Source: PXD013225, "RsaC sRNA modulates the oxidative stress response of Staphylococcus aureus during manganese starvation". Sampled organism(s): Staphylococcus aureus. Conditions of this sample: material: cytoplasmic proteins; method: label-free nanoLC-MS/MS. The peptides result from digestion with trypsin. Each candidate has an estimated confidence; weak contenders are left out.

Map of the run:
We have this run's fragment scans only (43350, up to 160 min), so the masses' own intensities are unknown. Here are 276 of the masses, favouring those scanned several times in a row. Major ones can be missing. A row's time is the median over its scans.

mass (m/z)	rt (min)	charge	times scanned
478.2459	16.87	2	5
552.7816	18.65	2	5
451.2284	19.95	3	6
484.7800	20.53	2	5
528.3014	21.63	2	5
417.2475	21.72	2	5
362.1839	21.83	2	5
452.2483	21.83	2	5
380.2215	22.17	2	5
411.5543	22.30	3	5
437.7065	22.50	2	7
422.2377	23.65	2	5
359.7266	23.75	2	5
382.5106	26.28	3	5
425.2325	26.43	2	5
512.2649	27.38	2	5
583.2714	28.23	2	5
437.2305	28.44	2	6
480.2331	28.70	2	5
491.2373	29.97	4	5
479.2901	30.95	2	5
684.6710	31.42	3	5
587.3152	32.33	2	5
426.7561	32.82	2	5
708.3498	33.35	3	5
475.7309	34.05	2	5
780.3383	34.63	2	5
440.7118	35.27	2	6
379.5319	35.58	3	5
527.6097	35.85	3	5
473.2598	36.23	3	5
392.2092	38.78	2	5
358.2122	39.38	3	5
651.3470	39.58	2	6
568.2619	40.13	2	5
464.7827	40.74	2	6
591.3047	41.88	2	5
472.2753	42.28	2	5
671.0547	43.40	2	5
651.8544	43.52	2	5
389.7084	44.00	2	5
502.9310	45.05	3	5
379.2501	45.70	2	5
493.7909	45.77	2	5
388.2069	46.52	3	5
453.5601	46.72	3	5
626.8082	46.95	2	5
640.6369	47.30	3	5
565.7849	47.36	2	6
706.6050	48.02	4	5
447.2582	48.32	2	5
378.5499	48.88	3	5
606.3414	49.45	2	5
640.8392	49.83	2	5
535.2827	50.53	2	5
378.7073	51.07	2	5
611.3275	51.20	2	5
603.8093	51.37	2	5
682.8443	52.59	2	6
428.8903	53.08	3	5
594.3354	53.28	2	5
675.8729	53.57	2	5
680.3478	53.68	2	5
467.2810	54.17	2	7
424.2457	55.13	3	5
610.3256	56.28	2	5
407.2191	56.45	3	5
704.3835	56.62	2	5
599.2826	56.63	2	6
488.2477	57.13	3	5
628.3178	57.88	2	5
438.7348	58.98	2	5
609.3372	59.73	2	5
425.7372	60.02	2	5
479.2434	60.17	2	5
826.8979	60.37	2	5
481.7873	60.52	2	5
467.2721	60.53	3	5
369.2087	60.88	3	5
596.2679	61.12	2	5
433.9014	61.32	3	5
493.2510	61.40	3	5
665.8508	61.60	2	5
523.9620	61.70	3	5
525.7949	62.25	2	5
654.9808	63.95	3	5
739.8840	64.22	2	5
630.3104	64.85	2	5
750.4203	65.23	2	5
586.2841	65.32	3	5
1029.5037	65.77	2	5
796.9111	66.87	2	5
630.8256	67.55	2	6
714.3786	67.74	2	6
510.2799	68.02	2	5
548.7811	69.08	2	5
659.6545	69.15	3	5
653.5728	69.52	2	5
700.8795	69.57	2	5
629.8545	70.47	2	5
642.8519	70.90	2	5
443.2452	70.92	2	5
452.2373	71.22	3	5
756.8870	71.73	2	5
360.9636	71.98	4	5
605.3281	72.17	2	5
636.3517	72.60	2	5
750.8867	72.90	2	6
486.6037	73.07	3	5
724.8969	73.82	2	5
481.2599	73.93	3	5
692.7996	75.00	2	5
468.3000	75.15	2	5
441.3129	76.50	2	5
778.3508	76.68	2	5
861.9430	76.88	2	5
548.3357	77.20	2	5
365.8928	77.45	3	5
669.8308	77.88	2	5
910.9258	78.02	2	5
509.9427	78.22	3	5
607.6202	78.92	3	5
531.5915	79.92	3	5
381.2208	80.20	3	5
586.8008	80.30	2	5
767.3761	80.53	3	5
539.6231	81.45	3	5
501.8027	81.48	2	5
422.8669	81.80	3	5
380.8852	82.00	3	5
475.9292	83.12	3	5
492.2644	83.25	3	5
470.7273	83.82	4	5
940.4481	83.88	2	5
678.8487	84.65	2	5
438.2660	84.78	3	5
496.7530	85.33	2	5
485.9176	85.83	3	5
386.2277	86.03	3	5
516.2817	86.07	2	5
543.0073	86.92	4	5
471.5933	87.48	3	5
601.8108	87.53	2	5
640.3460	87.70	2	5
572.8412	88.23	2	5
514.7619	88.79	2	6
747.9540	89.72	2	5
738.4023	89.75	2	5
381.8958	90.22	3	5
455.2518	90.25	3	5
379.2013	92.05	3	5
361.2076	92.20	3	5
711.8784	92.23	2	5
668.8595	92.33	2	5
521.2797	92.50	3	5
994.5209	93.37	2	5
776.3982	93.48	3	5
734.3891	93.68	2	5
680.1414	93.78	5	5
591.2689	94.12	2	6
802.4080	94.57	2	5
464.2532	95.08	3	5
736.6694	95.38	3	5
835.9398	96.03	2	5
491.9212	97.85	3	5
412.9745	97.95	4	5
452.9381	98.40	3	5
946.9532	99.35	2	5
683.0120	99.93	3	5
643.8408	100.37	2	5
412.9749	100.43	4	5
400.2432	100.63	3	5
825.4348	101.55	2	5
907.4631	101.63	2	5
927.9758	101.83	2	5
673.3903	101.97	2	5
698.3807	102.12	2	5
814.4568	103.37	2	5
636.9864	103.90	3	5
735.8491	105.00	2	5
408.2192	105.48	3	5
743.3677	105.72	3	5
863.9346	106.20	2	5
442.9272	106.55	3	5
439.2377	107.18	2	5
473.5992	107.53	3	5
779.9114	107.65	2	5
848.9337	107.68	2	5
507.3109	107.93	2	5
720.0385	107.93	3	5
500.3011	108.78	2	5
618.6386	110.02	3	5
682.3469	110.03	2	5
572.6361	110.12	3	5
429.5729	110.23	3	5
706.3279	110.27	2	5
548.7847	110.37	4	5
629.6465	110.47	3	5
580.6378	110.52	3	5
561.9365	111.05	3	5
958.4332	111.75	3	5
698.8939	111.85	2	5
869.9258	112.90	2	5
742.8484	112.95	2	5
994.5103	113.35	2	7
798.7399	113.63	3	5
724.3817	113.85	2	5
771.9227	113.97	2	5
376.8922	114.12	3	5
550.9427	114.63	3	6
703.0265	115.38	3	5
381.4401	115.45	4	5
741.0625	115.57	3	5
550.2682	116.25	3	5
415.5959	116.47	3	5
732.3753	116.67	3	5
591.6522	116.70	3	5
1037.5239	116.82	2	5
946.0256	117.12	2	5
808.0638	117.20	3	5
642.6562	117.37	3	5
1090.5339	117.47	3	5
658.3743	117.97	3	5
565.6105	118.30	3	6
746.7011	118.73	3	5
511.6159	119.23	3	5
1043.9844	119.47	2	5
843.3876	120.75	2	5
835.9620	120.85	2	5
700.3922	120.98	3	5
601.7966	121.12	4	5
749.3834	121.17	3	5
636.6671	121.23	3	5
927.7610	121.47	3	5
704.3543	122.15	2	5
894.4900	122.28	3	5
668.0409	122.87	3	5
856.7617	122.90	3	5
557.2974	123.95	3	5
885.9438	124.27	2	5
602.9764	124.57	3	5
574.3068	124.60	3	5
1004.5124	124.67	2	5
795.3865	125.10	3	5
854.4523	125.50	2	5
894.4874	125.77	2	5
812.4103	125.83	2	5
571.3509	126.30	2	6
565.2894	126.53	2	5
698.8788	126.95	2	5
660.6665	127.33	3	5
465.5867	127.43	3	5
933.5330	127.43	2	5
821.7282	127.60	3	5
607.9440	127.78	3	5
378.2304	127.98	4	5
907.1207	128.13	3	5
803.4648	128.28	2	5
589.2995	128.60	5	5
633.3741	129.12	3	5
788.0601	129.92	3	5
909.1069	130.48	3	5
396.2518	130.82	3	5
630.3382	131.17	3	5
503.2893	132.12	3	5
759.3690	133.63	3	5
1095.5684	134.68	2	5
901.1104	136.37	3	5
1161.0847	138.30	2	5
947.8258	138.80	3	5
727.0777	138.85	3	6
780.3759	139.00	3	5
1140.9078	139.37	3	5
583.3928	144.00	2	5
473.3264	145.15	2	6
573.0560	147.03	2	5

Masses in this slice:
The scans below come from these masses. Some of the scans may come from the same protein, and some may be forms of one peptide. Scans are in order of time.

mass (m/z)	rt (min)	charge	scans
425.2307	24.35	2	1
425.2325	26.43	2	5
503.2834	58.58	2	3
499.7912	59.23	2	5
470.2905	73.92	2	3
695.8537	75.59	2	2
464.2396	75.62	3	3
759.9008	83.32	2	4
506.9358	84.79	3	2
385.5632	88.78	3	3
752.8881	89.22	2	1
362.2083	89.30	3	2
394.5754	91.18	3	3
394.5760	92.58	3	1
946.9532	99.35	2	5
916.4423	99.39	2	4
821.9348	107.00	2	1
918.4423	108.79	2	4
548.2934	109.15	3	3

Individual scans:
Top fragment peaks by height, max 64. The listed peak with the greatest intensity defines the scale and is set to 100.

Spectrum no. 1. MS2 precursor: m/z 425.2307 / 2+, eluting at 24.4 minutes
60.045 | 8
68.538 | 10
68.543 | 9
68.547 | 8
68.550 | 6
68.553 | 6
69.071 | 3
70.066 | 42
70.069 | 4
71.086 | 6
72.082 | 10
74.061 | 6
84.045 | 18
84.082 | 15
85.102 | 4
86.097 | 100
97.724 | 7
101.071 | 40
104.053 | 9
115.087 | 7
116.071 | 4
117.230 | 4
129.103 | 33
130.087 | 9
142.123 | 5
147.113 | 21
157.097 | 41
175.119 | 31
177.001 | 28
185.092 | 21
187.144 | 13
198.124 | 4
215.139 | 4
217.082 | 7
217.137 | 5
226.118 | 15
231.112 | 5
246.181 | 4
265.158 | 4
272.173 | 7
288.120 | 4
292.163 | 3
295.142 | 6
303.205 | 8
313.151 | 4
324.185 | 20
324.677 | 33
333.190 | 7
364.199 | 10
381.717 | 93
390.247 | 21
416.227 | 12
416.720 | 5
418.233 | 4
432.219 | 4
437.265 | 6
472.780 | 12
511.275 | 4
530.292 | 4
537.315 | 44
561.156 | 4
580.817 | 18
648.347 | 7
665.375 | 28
Marked peaks: y1 +R 175.119, y3 +SK 390.247, y4 +F 537.315, y5 +Q 665.375, y5^2 333.190, y6^2 +P 381.717, b2 +SP 185.092, b3 +Q 313.151, y5-17 648.347, y5-18^2 324.185, y5-17^2 324.677, b3-18 295.142, a1 60.045, a2 157.097, precursor-18^2 416.227, precursor-17^2 416.720, int. PQ-28 198.124, int. PQ 226.118, imm. P 70.066, imm. Q-17 84.045, imm. K-17 84.082, imm. Q 101.071
Top candidate: SPQFSKR (prob. 99%)
From: Small ribosomal subunit protein uS9 (rpsI, P66645)

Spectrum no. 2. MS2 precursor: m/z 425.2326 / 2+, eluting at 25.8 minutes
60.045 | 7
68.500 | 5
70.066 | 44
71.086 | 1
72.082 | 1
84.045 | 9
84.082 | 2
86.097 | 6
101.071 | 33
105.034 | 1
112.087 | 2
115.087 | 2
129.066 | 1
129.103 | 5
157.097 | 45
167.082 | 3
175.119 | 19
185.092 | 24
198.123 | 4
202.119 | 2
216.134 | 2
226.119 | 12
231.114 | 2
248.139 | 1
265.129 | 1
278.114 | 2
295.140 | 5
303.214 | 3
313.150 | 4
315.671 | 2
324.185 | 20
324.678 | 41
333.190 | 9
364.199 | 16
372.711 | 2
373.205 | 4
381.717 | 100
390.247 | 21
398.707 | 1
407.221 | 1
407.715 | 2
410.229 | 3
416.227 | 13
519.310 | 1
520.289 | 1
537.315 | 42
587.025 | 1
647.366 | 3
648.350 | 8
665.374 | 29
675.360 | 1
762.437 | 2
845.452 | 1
The same precursor as scan 1. Recurring here: that scan's b2, b3, y1, y3, y4, y5, y5^2 and y6^2.
Marked peaks: y1 +R 175.119, y2 +K 303.214, y3 +S 390.247, y4 +F 537.315, y5 +Q 665.374, y5^2 333.190, y6^2 +P 381.717, b2 +SP 185.092, b3 +Q 313.150, y4-18 519.310, y4-17 520.289, y5-18 647.366, y5-17 648.350, y5-18^2 324.185, y5-17^2 324.678, y6-18^2 372.711, y6-17^2 373.205, b2-18 167.082, b3-18 295.140, a1 60.045, a2 157.097, precursor-18^2 416.227, int. PQ-28 198.123, int. SK 216.134, int. PQ 226.119, imm. P 70.066, imm. Q-17 84.045, imm. K-17 84.082, imm. Q 101.071, imm. R-17 112.087
Top candidate: SPQFSKR (prob. 99%)
From: Small ribosomal subunit protein uS9 (rpsI, P66645)

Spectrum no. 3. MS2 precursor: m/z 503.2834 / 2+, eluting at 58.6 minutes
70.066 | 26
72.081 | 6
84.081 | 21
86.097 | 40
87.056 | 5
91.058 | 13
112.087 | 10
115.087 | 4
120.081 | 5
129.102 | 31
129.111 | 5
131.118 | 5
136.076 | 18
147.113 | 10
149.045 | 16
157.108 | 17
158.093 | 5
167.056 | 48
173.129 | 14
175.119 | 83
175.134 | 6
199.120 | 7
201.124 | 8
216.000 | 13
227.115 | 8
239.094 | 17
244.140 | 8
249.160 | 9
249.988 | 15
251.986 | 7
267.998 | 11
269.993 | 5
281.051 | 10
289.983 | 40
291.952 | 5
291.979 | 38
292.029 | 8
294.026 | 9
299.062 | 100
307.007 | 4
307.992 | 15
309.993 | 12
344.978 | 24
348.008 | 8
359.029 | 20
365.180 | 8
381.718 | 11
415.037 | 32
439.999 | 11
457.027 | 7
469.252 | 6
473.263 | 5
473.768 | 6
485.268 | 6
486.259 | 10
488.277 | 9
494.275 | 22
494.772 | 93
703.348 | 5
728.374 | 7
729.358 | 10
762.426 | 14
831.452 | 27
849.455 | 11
Relative to scan 2, this peptide measures about 156.10 Da heavier. The peaks in common include that scan's y1 and y6^2. Moved by the same mass: that scan's b3 to 469.252 (b4 here).
Marked peaks: y1 +R 175.119, y6 762.426, y6^2 381.718, y7 +S 849.455, b2 +RS 244.140, b4 +PQ 469.252, b6 +FS 703.348, b7 +K 831.452, y1-18 157.108, y1-17 158.093, b2-17 227.115, a1 129.111, precursor-18^2 494.275, precursor-17^2 494.772, imm. P 70.066, imm. K-17 84.081, imm. R-17 112.087, imm. F 120.081
Top candidate: RSPQFSKR (prob. 99%)
From: Small ribosomal subunit protein uS9 (rpsI, P66645)

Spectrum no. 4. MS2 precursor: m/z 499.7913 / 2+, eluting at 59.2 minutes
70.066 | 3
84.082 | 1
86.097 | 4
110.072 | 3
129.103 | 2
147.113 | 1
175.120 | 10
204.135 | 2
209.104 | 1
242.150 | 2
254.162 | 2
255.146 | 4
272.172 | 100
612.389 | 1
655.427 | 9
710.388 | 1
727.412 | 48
Marked peaks: y1 +R 175.120, y2 +P 272.172, b3 +AGL 242.150, b6 +LTR 612.389, b7 +D 727.412, y2-18 254.162, y2-17 255.146, b7-17 710.388, imm. P 70.066, imm. L/I 86.097
Top candidate: AGLLTRDPR (prob. 98%)
From: Small ribosomal subunit protein uS9 (rpsI, P66645)

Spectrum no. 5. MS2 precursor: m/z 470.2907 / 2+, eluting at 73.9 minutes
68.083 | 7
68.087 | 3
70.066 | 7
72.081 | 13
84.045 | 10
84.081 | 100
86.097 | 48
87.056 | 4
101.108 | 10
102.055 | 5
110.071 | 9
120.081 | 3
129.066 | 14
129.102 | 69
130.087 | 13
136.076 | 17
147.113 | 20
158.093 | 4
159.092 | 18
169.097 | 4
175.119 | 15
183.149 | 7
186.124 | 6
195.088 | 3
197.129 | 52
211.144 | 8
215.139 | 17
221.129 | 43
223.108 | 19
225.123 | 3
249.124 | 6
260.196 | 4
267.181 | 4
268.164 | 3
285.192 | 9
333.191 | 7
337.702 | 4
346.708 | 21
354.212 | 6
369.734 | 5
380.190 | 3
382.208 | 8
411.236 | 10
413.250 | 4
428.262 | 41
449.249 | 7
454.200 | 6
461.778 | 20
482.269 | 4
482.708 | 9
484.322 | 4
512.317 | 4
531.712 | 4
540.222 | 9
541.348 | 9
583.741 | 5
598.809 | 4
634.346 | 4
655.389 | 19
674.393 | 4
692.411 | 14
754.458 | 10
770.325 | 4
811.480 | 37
Marked peaks: y1 +R 175.119, y4 +PGV 428.262, y5 +L 541.348, y6 +N 655.389, y7 +V 754.458, y8 +G 811.480, b2 +KG 186.124, b3 +V 285.192, b5 +NL 512.317, y1-17 158.093, y4-17 411.236, b2-17 169.097, b3-18 267.181, b3-17 268.164, b4-17 382.208, a1 101.108, a5 484.322, precursor-17^2 461.778, imm. P 70.066, imm. V 72.081, imm. K-17 84.081, imm. L/I 86.097, imm. N 87.056
Top candidate: KGVNLPGVR (prob. 99%)
From: Pyruvate kinase (pyk, Q99TG5)

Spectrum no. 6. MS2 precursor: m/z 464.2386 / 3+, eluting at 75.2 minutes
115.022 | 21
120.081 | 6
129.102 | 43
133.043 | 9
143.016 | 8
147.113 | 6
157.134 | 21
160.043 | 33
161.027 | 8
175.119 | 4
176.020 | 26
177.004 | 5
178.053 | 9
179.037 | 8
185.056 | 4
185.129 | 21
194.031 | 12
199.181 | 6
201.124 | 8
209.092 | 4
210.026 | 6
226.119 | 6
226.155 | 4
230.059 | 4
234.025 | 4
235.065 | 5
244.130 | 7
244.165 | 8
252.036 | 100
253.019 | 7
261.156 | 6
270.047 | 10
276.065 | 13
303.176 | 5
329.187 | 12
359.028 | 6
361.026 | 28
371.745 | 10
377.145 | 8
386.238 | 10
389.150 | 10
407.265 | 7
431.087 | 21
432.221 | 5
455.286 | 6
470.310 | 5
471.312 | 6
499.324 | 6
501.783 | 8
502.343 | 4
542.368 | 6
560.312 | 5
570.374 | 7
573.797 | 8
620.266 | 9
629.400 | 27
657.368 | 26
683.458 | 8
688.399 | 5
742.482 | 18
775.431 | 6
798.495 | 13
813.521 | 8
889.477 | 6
Marked peaks: y1 +K 147.113, y2 +N 261.156, y6 688.399, y7 +S 775.431, y8 +N 889.477, y9^2 +L 501.783, b2 +C[Carbamidomethyl]D 276.065, b3 +I 389.150, y1-18 129.102, y2-17 244.130, a1 133.043
Top candidate: C[Carbamidomethyl]DILNSGELKNK (prob. 90%)
From: Pyruvate kinase (pyk, Q99TG5)
Apparently also in the isolation window: DKFNDIPKEQR, 3+, precursor 463.91. Ions: y1 175.119, y2 303.176, y3 432.221, y4 560.312, b5 620.266, y5 657.368

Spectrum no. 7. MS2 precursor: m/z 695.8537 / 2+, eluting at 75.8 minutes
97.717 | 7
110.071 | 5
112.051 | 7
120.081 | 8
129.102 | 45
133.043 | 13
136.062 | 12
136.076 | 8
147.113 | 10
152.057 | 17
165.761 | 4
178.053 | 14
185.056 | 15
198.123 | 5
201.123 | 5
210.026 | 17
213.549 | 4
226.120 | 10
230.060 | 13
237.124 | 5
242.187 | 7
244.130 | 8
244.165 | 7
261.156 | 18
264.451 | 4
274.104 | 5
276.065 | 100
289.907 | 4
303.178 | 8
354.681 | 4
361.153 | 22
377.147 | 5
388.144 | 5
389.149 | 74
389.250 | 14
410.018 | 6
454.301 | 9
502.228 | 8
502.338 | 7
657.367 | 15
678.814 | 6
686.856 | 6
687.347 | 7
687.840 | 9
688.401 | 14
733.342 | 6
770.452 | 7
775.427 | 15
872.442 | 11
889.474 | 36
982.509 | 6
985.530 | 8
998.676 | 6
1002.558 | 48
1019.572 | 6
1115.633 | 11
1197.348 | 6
The same neutral mass as scan 6, in a different charge state. The peaks in common include that scan's b2, b3, y1, y2, y6, y7 and y8.
Marked peaks: y1 +K 147.113, y2 +N 261.156, y3 +K 389.250, y4 +L 502.338, y6 +GE 688.401, y7 +S 775.427, y8 +N 889.474, y9 +L 1002.558, y10 +I 1115.633, b2 +C[Carbamidomethyl]D 276.065, b3 +I 389.149, b4 +L 502.228, y1-18 129.102, y2-17 244.130, y8-17 872.442, y9-17 985.530, a1 133.043, a3 361.153, precursor-18^2 686.856, precursor-17^2 687.347, int. LK 242.187, int. SGE 274.104, int. NSGE 388.144
Top candidate: C[Carbamidomethyl]DILNSGELKNK (prob. 99%)
From: Pyruvate kinase (pyk, Q99TG5)

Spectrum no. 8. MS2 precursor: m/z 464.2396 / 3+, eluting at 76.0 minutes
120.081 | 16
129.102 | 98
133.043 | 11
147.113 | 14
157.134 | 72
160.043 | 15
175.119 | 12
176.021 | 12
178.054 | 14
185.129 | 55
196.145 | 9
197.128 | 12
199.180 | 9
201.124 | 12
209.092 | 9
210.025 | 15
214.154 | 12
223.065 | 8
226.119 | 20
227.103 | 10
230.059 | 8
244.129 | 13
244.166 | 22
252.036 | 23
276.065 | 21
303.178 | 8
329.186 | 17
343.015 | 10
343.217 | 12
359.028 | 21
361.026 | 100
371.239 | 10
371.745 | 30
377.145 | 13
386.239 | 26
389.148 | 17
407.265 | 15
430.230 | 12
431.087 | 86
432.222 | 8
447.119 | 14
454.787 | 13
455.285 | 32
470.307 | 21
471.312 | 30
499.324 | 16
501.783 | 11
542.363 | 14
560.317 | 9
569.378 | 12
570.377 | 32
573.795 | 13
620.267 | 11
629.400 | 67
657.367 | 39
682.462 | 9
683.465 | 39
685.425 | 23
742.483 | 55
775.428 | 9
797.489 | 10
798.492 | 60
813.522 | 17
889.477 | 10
Same precursor as scan 6. Recurring here: that scan's b2, b3, y1, y7, y8 and y9^2.
Marked peaks: y1 +K 147.113, y7 775.428, y8 +N 889.477, y9^2 +L 501.783, b2 +C[Carbamidomethyl]D 276.065, b3 +I 389.148, y1-18 129.102, y2-17 244.129, a1 133.043
Top candidate: C[Carbamidomethyl]DILNSGELKNK (prob. 85%) or DKFNDIPKEQR via the M+1 peak (prob. 5%)
From: Pyruvate kinase (pyk, Q99TG5)
Apparently also in the isolation window: KDLVVVPR, 2+, precursor 463.30. Ions: y1 175.119, y3 371.239, y4 470.307, y5 569.378, y6 682.462, y7 797.489

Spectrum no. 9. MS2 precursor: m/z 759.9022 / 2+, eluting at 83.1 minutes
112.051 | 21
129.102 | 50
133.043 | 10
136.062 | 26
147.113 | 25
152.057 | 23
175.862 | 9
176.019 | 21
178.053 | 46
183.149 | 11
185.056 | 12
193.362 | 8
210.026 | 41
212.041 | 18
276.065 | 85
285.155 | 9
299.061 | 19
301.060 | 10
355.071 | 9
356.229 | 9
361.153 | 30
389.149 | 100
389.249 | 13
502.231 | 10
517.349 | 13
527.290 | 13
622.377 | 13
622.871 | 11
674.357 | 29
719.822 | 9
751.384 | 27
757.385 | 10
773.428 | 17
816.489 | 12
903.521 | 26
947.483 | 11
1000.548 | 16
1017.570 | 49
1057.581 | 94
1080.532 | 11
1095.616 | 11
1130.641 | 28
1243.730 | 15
Compared with scan 8, the neutral mass is about 128.09 Da heavier. Shared peaks include that scan's b2, b3 and y1. Shifted by that mass: scan 8's y7 to 903.521 (y8 here), y8 to 1017.570 (y9 here).
Marked peaks: y1 +K 147.113, y3 +NK 389.249, y4 +K 517.349, y7 +GEL 816.489, y8 +S 903.521, y9 +N 1017.570, y10 +L 1130.641, y11 +I 1243.730, y11^2 622.377, b2 +C[Carbamidomethyl]D 276.065, b3 +I 389.149, b4 +L 502.231, y1-18 129.102, y9-17 1000.548, a1 133.043, a3 361.153, precursor-17^2 751.384, int. LKN 356.229
Top candidate: C[Carbamidomethyl]DILNSGELKNKK (prob. 99%)
From: Pyruvate kinase (pyk, Q99TG5)

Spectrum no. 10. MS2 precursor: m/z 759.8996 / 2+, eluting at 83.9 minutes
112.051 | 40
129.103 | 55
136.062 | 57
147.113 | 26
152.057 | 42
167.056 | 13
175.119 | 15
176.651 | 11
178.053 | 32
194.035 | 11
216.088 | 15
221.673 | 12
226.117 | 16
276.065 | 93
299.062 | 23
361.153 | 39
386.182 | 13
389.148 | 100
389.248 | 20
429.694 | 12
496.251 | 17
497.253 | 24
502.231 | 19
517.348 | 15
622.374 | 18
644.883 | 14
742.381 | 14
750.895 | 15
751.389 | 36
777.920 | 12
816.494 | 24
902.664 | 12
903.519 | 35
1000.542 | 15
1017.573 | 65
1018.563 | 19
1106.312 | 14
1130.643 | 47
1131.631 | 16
The same precursor as scan 9. The peaks in common include scan 9's y1, y3, y4, y7, y8, y9, y10 and y11^2.
Marked peaks: y1 +K 147.113, y3 +NK 389.248, y4 +K 517.348, y7 +GEL 816.494, y8 +S 903.519, y9 +N 1017.573, y10 +L 1130.643, y11^2 +I 622.374, b2 +C[Carbamidomethyl]D 276.065, b3 +I 389.148, b4 +L 502.231, y1-18 129.103, y9-17 1000.542, a3 361.153, precursor-18^2 750.895, precursor-17^2 751.389
Top candidate: C[Carbamidomethyl]DILNSGELKNKK (prob. 99%)
From: Pyruvate kinase (pyk, Q99TG5)

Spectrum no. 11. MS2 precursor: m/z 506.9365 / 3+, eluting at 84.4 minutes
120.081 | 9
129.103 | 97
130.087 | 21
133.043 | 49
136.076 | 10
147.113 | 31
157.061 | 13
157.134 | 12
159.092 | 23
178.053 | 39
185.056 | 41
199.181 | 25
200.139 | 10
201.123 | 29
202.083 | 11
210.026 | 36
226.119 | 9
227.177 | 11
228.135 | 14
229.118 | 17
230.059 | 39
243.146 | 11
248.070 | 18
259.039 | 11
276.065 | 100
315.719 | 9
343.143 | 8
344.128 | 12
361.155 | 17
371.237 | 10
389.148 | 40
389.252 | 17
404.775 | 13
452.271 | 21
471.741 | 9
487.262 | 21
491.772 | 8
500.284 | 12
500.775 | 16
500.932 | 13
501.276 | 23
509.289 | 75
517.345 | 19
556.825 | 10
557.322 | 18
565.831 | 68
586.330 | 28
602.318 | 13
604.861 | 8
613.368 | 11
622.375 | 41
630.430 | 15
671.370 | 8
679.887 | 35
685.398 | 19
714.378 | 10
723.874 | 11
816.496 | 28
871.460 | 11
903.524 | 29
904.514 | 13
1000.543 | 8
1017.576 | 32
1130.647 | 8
Same neutral mass as scan 9, in a different charge state. Shared peaks include scan 9's y1, y3, y4, y7, y8, y9, y10 and y11^2.
Marked peaks: y1 +K 147.113, y3 +NK 389.252, y4 +K 517.345, y5 +L 630.430, y5^2 315.719, y7 +GE 816.496, y8 +S 903.524, y8^2 452.271, y9 +N 1017.576, y9^2 509.289, y10 +L 1130.647, y10^2 565.831, y11^2 +I 622.375, y12^2 +D 679.887, b2 +C[Carbamidomethyl]D 276.065, b3 +I 389.148, y1-18 129.103, y1-17 130.087, y6-18^2 371.237, y9-17 1000.543, y9-18^2 500.284, y9-17^2 500.775, y10-18^2 556.825, y10-17^2 557.322, y11-18^2 613.368, y12-17^2 671.370, a1 133.043, a2 248.070, a3 361.155, precursor-18^3 500.932, int. IL-28 199.181, int. LN-28 200.139, int. DI-28 201.123, int. NS 202.083, int. IL 227.177, int. LN 228.135, int. DI 229.118, int. KN 243.146
Top candidate: C[Carbamidomethyl]DILNSGELKNKK (prob. 99%)
From: Pyruvate kinase (pyk, Q99TG5)

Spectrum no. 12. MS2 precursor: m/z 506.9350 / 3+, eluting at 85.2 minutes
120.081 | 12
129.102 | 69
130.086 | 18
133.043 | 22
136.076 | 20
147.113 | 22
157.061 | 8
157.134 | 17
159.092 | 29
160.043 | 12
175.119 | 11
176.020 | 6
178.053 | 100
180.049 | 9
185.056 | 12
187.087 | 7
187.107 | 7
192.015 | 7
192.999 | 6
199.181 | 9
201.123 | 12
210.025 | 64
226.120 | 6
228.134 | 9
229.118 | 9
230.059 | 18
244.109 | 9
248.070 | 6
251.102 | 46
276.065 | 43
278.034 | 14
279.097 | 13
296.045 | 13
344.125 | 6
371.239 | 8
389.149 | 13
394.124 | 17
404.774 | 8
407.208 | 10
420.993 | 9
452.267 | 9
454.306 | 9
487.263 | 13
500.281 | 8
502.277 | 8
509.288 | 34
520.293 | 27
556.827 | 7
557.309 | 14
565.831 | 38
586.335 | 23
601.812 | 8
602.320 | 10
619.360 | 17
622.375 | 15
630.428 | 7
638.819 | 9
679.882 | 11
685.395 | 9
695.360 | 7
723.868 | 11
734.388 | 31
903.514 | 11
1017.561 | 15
Same neutral mass as scan 10, in a different charge state. Shared peaks include scan 10's b2, b3, y1, y8, y9 and y11^2.
Marked peaks: y1 +K 147.113, y5 630.428, y8 +SGE 903.514, y8^2 452.267, y9 +N 1017.561, y9^2 509.288, y10^2 +L 565.831, y11^2 +I 622.375, y12^2 +D 679.882, b2 +C[Carbamidomethyl]D 276.065, b3 +I 389.149, y1-18 129.102, y1-17 130.086, y6-18^2 371.239, y9-18^2 500.281, y10-18^2 556.827, y10-17^2 557.309, a1 133.043, a2 248.070
Top candidate: C[Carbamidomethyl]DILNSGELKNKK (prob. 99%)
From: Pyruvate kinase (pyk, Q99TG5)

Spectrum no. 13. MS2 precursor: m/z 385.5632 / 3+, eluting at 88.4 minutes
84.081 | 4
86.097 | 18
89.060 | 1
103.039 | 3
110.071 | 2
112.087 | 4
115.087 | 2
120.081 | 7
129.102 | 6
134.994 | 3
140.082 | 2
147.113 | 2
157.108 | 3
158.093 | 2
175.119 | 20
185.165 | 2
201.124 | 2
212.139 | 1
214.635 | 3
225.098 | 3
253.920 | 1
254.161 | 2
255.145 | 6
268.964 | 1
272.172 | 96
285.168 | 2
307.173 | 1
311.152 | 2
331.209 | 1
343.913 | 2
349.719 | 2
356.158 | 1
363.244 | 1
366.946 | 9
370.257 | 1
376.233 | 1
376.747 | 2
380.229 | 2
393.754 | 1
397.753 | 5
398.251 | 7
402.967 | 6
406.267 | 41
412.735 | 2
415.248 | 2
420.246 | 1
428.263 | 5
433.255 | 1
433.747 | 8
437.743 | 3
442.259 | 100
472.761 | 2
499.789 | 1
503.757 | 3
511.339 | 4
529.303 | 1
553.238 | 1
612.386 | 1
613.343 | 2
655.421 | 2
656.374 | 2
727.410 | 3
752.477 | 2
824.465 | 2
Compared with scan 4, this peptide measures about 156.10 Da heavier. The peaks in common include that scan's y1 and y2. Moved by the same mass: that scan's b3 to 398.251 (b4 here).
Marked peaks: y1 +R 175.119, y2 +P 272.172, y9^2 499.789, b3 +RAG 285.168, b4 +L 398.251, b5 +L 511.339, b6 +T 612.386, b8^2 +RD 442.259, y1-18 157.108, y1-17 158.093, y2-18 254.161, y2-17 255.145, b7-17^2 376.233, b8-18^2 433.255, b8-17^2 433.747, a4 370.257, imm. L/I 86.097, imm. R-17 112.087
Top candidate: RAGLLTRDPR (prob. 99%)
From: Small ribosomal subunit protein uS9 (rpsI, P66645)

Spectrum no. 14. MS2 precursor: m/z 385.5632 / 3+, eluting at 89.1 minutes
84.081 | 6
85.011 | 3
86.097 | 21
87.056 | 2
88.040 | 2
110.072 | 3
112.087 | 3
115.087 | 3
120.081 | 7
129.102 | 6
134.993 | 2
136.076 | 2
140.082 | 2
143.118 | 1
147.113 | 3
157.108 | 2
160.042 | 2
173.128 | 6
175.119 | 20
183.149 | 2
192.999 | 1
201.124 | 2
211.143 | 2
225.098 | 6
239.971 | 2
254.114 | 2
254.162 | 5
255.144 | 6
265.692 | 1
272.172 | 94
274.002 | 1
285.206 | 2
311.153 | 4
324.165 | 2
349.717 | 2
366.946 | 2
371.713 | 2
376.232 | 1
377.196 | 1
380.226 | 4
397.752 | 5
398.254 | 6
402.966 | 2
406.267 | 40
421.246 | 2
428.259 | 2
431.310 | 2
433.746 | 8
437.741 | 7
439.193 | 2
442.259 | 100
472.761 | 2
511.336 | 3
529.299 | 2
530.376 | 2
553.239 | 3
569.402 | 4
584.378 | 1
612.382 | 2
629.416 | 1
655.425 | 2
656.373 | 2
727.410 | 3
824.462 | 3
Same precursor as scan 13. Recurring here: that scan's b4, b5, b6, b8^2, y1 and y2.
Marked peaks: y1 +R 175.119, y2 +P 272.172, b4 398.254, b5 +L 511.336, b6 +T 612.382, b8^2 +RD 442.259, y1-18 157.108, y2-18 254.162, y2-17 255.144, b7-17^2 376.232, b8-17^2 433.746, imm. L/I 86.097, imm. D 88.040, imm. R-17 112.087
Top candidate: RAGLLTRDPR (prob. 98%)
From: Small ribosomal subunit protein uS9 (rpsI, P66645)

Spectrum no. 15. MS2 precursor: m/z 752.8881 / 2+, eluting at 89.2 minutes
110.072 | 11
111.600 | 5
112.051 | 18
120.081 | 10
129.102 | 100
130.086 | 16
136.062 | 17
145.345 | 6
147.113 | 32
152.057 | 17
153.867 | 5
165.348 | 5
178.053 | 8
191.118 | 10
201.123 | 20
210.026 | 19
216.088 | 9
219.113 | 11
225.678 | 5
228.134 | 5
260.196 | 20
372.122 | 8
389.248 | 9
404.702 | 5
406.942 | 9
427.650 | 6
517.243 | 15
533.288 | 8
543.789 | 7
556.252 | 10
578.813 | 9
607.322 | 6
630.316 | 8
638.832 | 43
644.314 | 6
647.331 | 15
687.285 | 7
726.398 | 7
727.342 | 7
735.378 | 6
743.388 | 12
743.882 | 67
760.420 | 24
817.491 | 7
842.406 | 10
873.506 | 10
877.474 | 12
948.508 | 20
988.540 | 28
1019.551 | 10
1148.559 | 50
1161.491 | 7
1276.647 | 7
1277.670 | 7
Marked peaks: y1 +K 147.113, y2 +L 260.196, y5 +SGE 533.288, y6 +N 647.331, y7 +L 760.420, y8 +I 873.506, y9 +D 988.540, y10 +C[Carbamidomethyl] 1148.559, y11 +K 1276.647, y11^2 638.832, b4 517.243, y1-18 129.102, y1-17 130.086, y6-17 630.316, y7-17 743.388, b6-18 727.342, a2 201.123, precursor-18^2 743.882, int. LN 228.134
Top candidate: EVKC[Carbamidomethyl]DILNSGELK (prob. 99%)
From: Pyruvate kinase (pyk, Q99TG5)

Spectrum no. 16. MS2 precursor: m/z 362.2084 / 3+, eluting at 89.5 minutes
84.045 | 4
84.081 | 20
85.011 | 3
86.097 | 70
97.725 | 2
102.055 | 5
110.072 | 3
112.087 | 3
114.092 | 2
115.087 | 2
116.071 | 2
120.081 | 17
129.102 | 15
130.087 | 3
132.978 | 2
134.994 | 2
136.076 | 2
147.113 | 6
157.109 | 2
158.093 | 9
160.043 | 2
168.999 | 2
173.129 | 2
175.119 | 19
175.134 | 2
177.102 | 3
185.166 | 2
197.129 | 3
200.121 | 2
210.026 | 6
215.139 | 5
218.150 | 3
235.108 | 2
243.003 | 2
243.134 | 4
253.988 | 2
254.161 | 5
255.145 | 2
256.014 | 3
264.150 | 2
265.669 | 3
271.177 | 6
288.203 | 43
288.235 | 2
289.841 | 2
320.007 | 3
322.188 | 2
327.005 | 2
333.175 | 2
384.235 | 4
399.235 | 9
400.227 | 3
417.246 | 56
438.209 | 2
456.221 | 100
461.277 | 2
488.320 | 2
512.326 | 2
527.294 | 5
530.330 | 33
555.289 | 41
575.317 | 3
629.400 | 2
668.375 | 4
Marked peaks: y1 +R 175.119, y2 +I 288.203, y3 +E 417.246, y4 +L 530.330, y4^2 265.669, y5 +V 629.400, b2 +RP 254.161, b4 +SD 456.221, b5 +V 555.289, b6 +L 668.375, y1-18 157.109, y1-17 158.093, y2-17 271.177, y3-18 399.235, y3-18^2 200.121, b4-18 438.209, a5 527.294, int. LE-28 215.139, int. LE 243.134, imm. E-18 84.045, imm. L/I 86.097, imm. E 102.055, imm. R-17 112.087
Top candidate: RPSDVLEIR (prob. 99%)
From: Pyruvate kinase (pyk, Q99TG5)

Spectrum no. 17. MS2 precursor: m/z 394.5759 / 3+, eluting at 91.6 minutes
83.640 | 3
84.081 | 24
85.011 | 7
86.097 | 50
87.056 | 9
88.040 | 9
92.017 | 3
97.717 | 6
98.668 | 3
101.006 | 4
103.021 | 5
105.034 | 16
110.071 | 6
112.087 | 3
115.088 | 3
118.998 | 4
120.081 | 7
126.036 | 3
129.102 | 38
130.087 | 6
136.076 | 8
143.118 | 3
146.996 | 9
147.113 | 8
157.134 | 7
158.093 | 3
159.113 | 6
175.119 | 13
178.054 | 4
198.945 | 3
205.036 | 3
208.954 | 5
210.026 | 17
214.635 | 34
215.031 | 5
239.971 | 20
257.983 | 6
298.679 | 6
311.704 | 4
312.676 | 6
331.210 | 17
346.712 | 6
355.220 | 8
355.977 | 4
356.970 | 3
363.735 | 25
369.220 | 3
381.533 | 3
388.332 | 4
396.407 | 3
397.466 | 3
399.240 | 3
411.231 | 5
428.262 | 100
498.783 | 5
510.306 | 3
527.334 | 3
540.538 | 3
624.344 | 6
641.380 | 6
Compared with scan 5, the neutral mass is about 242.14 Da heavier. The peaks in common include scan 5's y1. Shifted by that mass: that scan's b2 to 428.262 (b4 here), b3 to 527.334 (b5 here).
Marked peaks: y1 +R 175.119, y3 +GV 331.210, b4 428.262, b4^2 214.635, b5 +V 527.334, b6 +N 641.380, y1-17 158.093, b4-17 411.231, b5-17 510.306, b6-17 624.344, b6-17^2 312.676, b7-17^2 369.220, a1 87.056, imm. K-17 84.081, imm. L/I 86.097, imm. R-17 112.087
Top candidate: NKKGVNLPGVR (prob. 99%)
From: Pyruvate kinase (pyk, Q99TG5)

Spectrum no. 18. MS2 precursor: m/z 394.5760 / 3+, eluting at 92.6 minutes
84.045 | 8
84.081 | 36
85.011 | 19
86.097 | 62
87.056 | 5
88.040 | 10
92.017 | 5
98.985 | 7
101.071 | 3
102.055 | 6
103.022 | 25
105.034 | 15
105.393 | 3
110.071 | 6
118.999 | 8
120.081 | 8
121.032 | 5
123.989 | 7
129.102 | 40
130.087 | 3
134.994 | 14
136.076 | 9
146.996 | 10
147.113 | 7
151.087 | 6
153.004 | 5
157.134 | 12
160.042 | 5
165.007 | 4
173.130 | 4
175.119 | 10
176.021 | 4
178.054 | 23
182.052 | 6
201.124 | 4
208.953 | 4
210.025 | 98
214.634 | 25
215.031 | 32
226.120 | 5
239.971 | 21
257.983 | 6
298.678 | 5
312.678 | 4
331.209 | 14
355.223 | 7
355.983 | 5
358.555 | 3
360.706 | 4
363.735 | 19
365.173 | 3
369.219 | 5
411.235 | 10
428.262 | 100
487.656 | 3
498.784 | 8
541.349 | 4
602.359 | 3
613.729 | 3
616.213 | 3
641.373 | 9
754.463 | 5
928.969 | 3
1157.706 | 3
Same precursor as scan 17. Recurring here: scan 17's b4, b4^2, b6, y1 and y3.
Marked peaks: y1 +R 175.119, y3 +GV 331.209, y5 +LP 541.349, b4 428.262, b4^2 214.634, b6 +VN 641.373, b7 +L 754.463, b2-17 226.120, b4-17 411.235, b6-17^2 312.678, b7-17^2 369.219, a1 87.056, imm. K-17 84.081, imm. L/I 86.097
Top candidate: NKKGVNLPGVR (prob. 99%)
From: Pyruvate kinase (pyk, Q99TG5)

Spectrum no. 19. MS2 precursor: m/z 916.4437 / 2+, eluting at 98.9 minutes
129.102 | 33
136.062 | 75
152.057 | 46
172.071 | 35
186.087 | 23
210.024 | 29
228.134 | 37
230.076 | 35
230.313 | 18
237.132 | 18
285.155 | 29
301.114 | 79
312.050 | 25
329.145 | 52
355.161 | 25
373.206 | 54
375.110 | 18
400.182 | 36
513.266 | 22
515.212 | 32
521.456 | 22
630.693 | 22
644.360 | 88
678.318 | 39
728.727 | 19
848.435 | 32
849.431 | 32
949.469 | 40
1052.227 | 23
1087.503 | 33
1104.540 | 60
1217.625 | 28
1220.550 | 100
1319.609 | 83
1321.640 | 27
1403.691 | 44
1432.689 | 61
Marked peaks: y3 +PEK 373.206, y11 1220.550, y12 +V 1319.609, y13 +I 1432.689, b2 +GN 172.071, b3 +E 301.114, b4 +V 400.182, b5 +I 513.266, y1-18 129.102
Top candidate: GNEVIVSMNEVEGTPEK (prob. 90%)
From: Pyruvate kinase (pyk, Q99TG5)

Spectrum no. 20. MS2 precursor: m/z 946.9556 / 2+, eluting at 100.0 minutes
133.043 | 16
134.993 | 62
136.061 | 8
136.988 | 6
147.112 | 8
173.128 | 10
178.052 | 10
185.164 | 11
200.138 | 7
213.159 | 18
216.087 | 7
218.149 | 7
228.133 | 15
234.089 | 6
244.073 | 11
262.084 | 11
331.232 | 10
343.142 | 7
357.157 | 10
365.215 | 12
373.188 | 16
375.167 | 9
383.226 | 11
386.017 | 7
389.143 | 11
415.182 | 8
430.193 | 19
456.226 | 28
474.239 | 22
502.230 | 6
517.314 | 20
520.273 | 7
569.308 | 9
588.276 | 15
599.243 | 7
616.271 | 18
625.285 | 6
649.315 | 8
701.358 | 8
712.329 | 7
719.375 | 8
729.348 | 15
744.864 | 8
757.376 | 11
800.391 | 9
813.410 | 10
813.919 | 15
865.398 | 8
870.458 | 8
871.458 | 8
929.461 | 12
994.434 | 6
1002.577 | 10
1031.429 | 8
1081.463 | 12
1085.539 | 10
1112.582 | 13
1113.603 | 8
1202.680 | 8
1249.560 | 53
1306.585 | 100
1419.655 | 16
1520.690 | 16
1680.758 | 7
Marked peaks: y1 +K 147.112, y4 +MIE 520.273, y5 +E 649.315, y7 +SE 865.398, y8 +E 994.434, y9 +S 1081.463, y11 +PA 1249.560, y11^2 625.285, y12 +G 1306.585, y13 +I 1419.655, y14 +T 1520.690, y15 +C[Carbamidomethyl] 1680.758, b2 +IV 213.159, b3 +C[Carbamidomethyl] 373.188, b4 +T 474.239, y11-18^2 616.271, b4-18 456.226, b5-18 569.308, a2 185.164, int. C[Carbamidomethyl]T-28 234.089, int. C[Carbamidomethyl]T-18 244.073, int. C[Carbamidomethyl]T 262.084, int. C[Carbamidomethyl]TI-18 357.157, int. C[Carbamidomethyl]TI 375.167, imm. C(cam) 133.043
Top candidate: IVC[Carbamidomethyl]TIGPASESEEMIEK (prob. 99%)
From: Pyruvate kinase (pyk, Q99TG5)

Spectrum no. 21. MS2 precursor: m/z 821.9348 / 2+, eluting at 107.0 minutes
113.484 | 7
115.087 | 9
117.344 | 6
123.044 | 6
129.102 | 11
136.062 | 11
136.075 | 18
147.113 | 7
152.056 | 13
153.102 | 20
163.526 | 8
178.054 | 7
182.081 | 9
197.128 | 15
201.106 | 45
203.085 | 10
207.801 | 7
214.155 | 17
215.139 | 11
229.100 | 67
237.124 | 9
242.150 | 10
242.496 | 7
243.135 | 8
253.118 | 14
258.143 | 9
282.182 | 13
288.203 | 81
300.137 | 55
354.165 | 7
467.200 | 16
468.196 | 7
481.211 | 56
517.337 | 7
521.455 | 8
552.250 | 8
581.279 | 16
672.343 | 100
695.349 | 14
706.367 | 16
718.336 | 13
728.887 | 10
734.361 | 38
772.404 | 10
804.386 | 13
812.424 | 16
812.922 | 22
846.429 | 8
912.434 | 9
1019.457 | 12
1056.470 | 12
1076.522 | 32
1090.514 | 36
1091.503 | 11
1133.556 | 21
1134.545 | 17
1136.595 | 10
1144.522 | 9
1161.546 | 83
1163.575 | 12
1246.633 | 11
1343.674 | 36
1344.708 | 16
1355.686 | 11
Marked peaks: y2 +IR 288.203, y6 718.336, y7 +K 846.429, y9 +TE 1076.522, y11 +GI 1246.633, y12 +P 1343.674, y12^2 672.343, y13^2 +L 728.887, y14^2 +S 772.404, b13 1355.686, b3-18 282.182, precursor-18^2 812.922
Top candidate: VSLPGITEKDAEDIR (prob. 99%)
From: Pyruvate kinase (pyk, Q99TG5)

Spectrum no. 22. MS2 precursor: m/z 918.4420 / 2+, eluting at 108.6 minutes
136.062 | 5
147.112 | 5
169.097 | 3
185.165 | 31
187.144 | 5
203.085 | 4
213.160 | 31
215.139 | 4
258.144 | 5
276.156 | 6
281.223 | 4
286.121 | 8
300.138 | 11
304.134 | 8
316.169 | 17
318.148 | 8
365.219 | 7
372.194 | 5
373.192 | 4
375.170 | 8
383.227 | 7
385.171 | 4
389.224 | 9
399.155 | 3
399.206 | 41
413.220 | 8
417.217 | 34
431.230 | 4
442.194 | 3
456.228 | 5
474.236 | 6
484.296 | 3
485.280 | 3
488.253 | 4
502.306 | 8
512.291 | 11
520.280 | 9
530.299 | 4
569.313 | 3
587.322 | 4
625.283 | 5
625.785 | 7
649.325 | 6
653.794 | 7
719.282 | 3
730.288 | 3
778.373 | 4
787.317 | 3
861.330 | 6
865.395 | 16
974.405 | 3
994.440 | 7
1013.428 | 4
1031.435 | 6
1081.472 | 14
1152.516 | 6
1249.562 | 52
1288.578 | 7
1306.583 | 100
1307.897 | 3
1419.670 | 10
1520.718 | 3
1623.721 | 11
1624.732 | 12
Against scan 20, the neutral mass is about 57.03 Da lighter. Shared peaks include that scan's y7, y8, y9, y11, y11^2, y12, y13 and y14. Moved by the same mass: that scan's b3 to 316.169, b4 to 417.217, y15 to 1623.721.
Marked peaks: y1 +K 147.112, y2 +E 276.156, y4 +MI 520.280, y5 +E 649.325, y6 +E 778.373, y7 +S 865.395, y8 +E 994.440, y9 +S 1081.472, y10 +A 1152.516, y11 +P 1249.562, y11^2 625.283, y12 +G 1306.583, y12^2 653.794, y13 +I 1419.670, y14 +T 1520.718, y15 +C 1623.721, b2 +IV 213.160, b3 +C 316.169, b4 +T 417.217, b5 +I 530.299, b6 +G 587.322, y2-18 258.144, y12-18 1288.578, b4-18 399.206, b5-18 512.291, b6-18 569.313, a2 185.165, a4 389.224, a5 502.306, int. PA 169.097, int. TI-28 187.144, int. VC 203.085, int. TI 215.139, int. VCT-18 286.121, int. CTI-18 300.138, int. VCT 304.134, int. CTI 318.148, int. CTIG 375.170, int. PASE 385.171, y11^2 iso1 625.785, y15 iso1 1624.732
Top candidate: IVCTIGPASESEEMIEK (prob. 99%)
From: Pyruvate kinase (pyk, Q99TG5)

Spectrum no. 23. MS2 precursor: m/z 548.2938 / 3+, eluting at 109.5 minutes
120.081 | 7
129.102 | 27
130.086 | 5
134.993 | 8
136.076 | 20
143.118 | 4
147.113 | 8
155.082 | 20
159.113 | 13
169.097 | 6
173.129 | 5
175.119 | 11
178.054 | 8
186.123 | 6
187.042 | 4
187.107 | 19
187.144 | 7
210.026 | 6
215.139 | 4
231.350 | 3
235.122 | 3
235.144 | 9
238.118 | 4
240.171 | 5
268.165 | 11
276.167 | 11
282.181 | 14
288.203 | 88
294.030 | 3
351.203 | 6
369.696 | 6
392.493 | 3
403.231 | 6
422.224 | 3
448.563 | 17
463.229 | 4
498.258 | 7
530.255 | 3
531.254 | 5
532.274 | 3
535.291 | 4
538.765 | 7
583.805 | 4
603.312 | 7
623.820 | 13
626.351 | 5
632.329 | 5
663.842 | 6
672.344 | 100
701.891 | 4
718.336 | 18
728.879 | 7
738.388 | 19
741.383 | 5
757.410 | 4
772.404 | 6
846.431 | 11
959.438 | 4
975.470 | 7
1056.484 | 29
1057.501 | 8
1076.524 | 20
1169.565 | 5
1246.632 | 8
The same neutral mass as scan 21, in a different charge state, but 2 min later. Shared peaks include that scan's y2, y6, y7, y9, y11, y12^2, y13^2 and y14^2.
Marked peaks: y1 +R 175.119, y2 +I 288.203, y3 +D 403.231, y4 +E 532.274, y5 +A 603.312, y6 +D 718.336, y7 +K 846.431, y8 +E 975.470, y9 +T 1076.524, y9^2 538.765, y11 +GI 1246.632, y11^2 623.820, y12^2 +P 672.344, y12^3 448.563, y13^2 +L 728.879, y14^2 +S 772.404, b2 +VS 187.107, y9-17^2 530.255, b2-18 169.097, b3-18 282.181, a2 159.113, int. PG 155.082, int. IT-28 187.144, int. IT 215.139, int. LPG 268.165, int. PGITE 498.258, int. PGITEK 626.351
Top candidate: VSLPGITEKDAEDIR (prob. 99%)
From: Pyruvate kinase (pyk, Q99TG5)

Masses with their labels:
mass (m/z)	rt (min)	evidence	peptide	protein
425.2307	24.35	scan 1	SPQFSKR	rpsI
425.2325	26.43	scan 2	SPQFSKR	rpsI
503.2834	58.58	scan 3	RSPQFSKR	rpsI
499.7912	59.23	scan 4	AGLLTRDPR	rpsI
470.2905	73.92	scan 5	KGVNLPGVR	pyk
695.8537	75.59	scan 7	C[Carbamidomethyl]DILNSGELKNK	pyk
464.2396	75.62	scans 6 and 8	C[Carbamidomethyl]DILNSGELKNK	pyk
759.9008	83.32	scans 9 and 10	C[Carbamidomethyl]DILNSGELKNKK	pyk
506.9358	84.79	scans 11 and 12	C[Carbamidomethyl]DILNSGELKNKK	pyk
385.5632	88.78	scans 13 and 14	RAGLLTRDPR	rpsI
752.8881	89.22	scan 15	EVKC[Carbamidomethyl]DILNSGELK	pyk
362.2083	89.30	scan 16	RPSDVLEIR	pyk
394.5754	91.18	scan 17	NKKGVNLPGVR	pyk
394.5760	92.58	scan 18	NKKGVNLPGVR	pyk
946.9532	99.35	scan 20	IVC[Carbamidomethyl]TIGPASESEEMIEK	pyk
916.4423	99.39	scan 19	GNEVIVSMNEVEGTPEK	pyk
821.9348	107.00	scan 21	VSLPGITEKDAEDIR	pyk
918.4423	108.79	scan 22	IVCTIGPASESEEMIEK	pyk
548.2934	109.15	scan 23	VSLPGITEKDAEDIR	pyk

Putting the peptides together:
- Scans 1, 2, 3, 4, 13 and 14: 4 peptides of Small ribosomal subunit protein uS9 (rpsI, P66645). These scans cover residues 100-109 and 123-130 of its 130 residues.
- Scans 5, 6, 7, 8, 9, 10, 11, 12, 15, 16, 17, 18, 19, 20, 21, 22 and 23: 9 peptides of Pyruvate kinase (pyk, Q99TG5). These scans cover residues 6-22, 87-103, 141-179 and 196-204 of its 585 residues.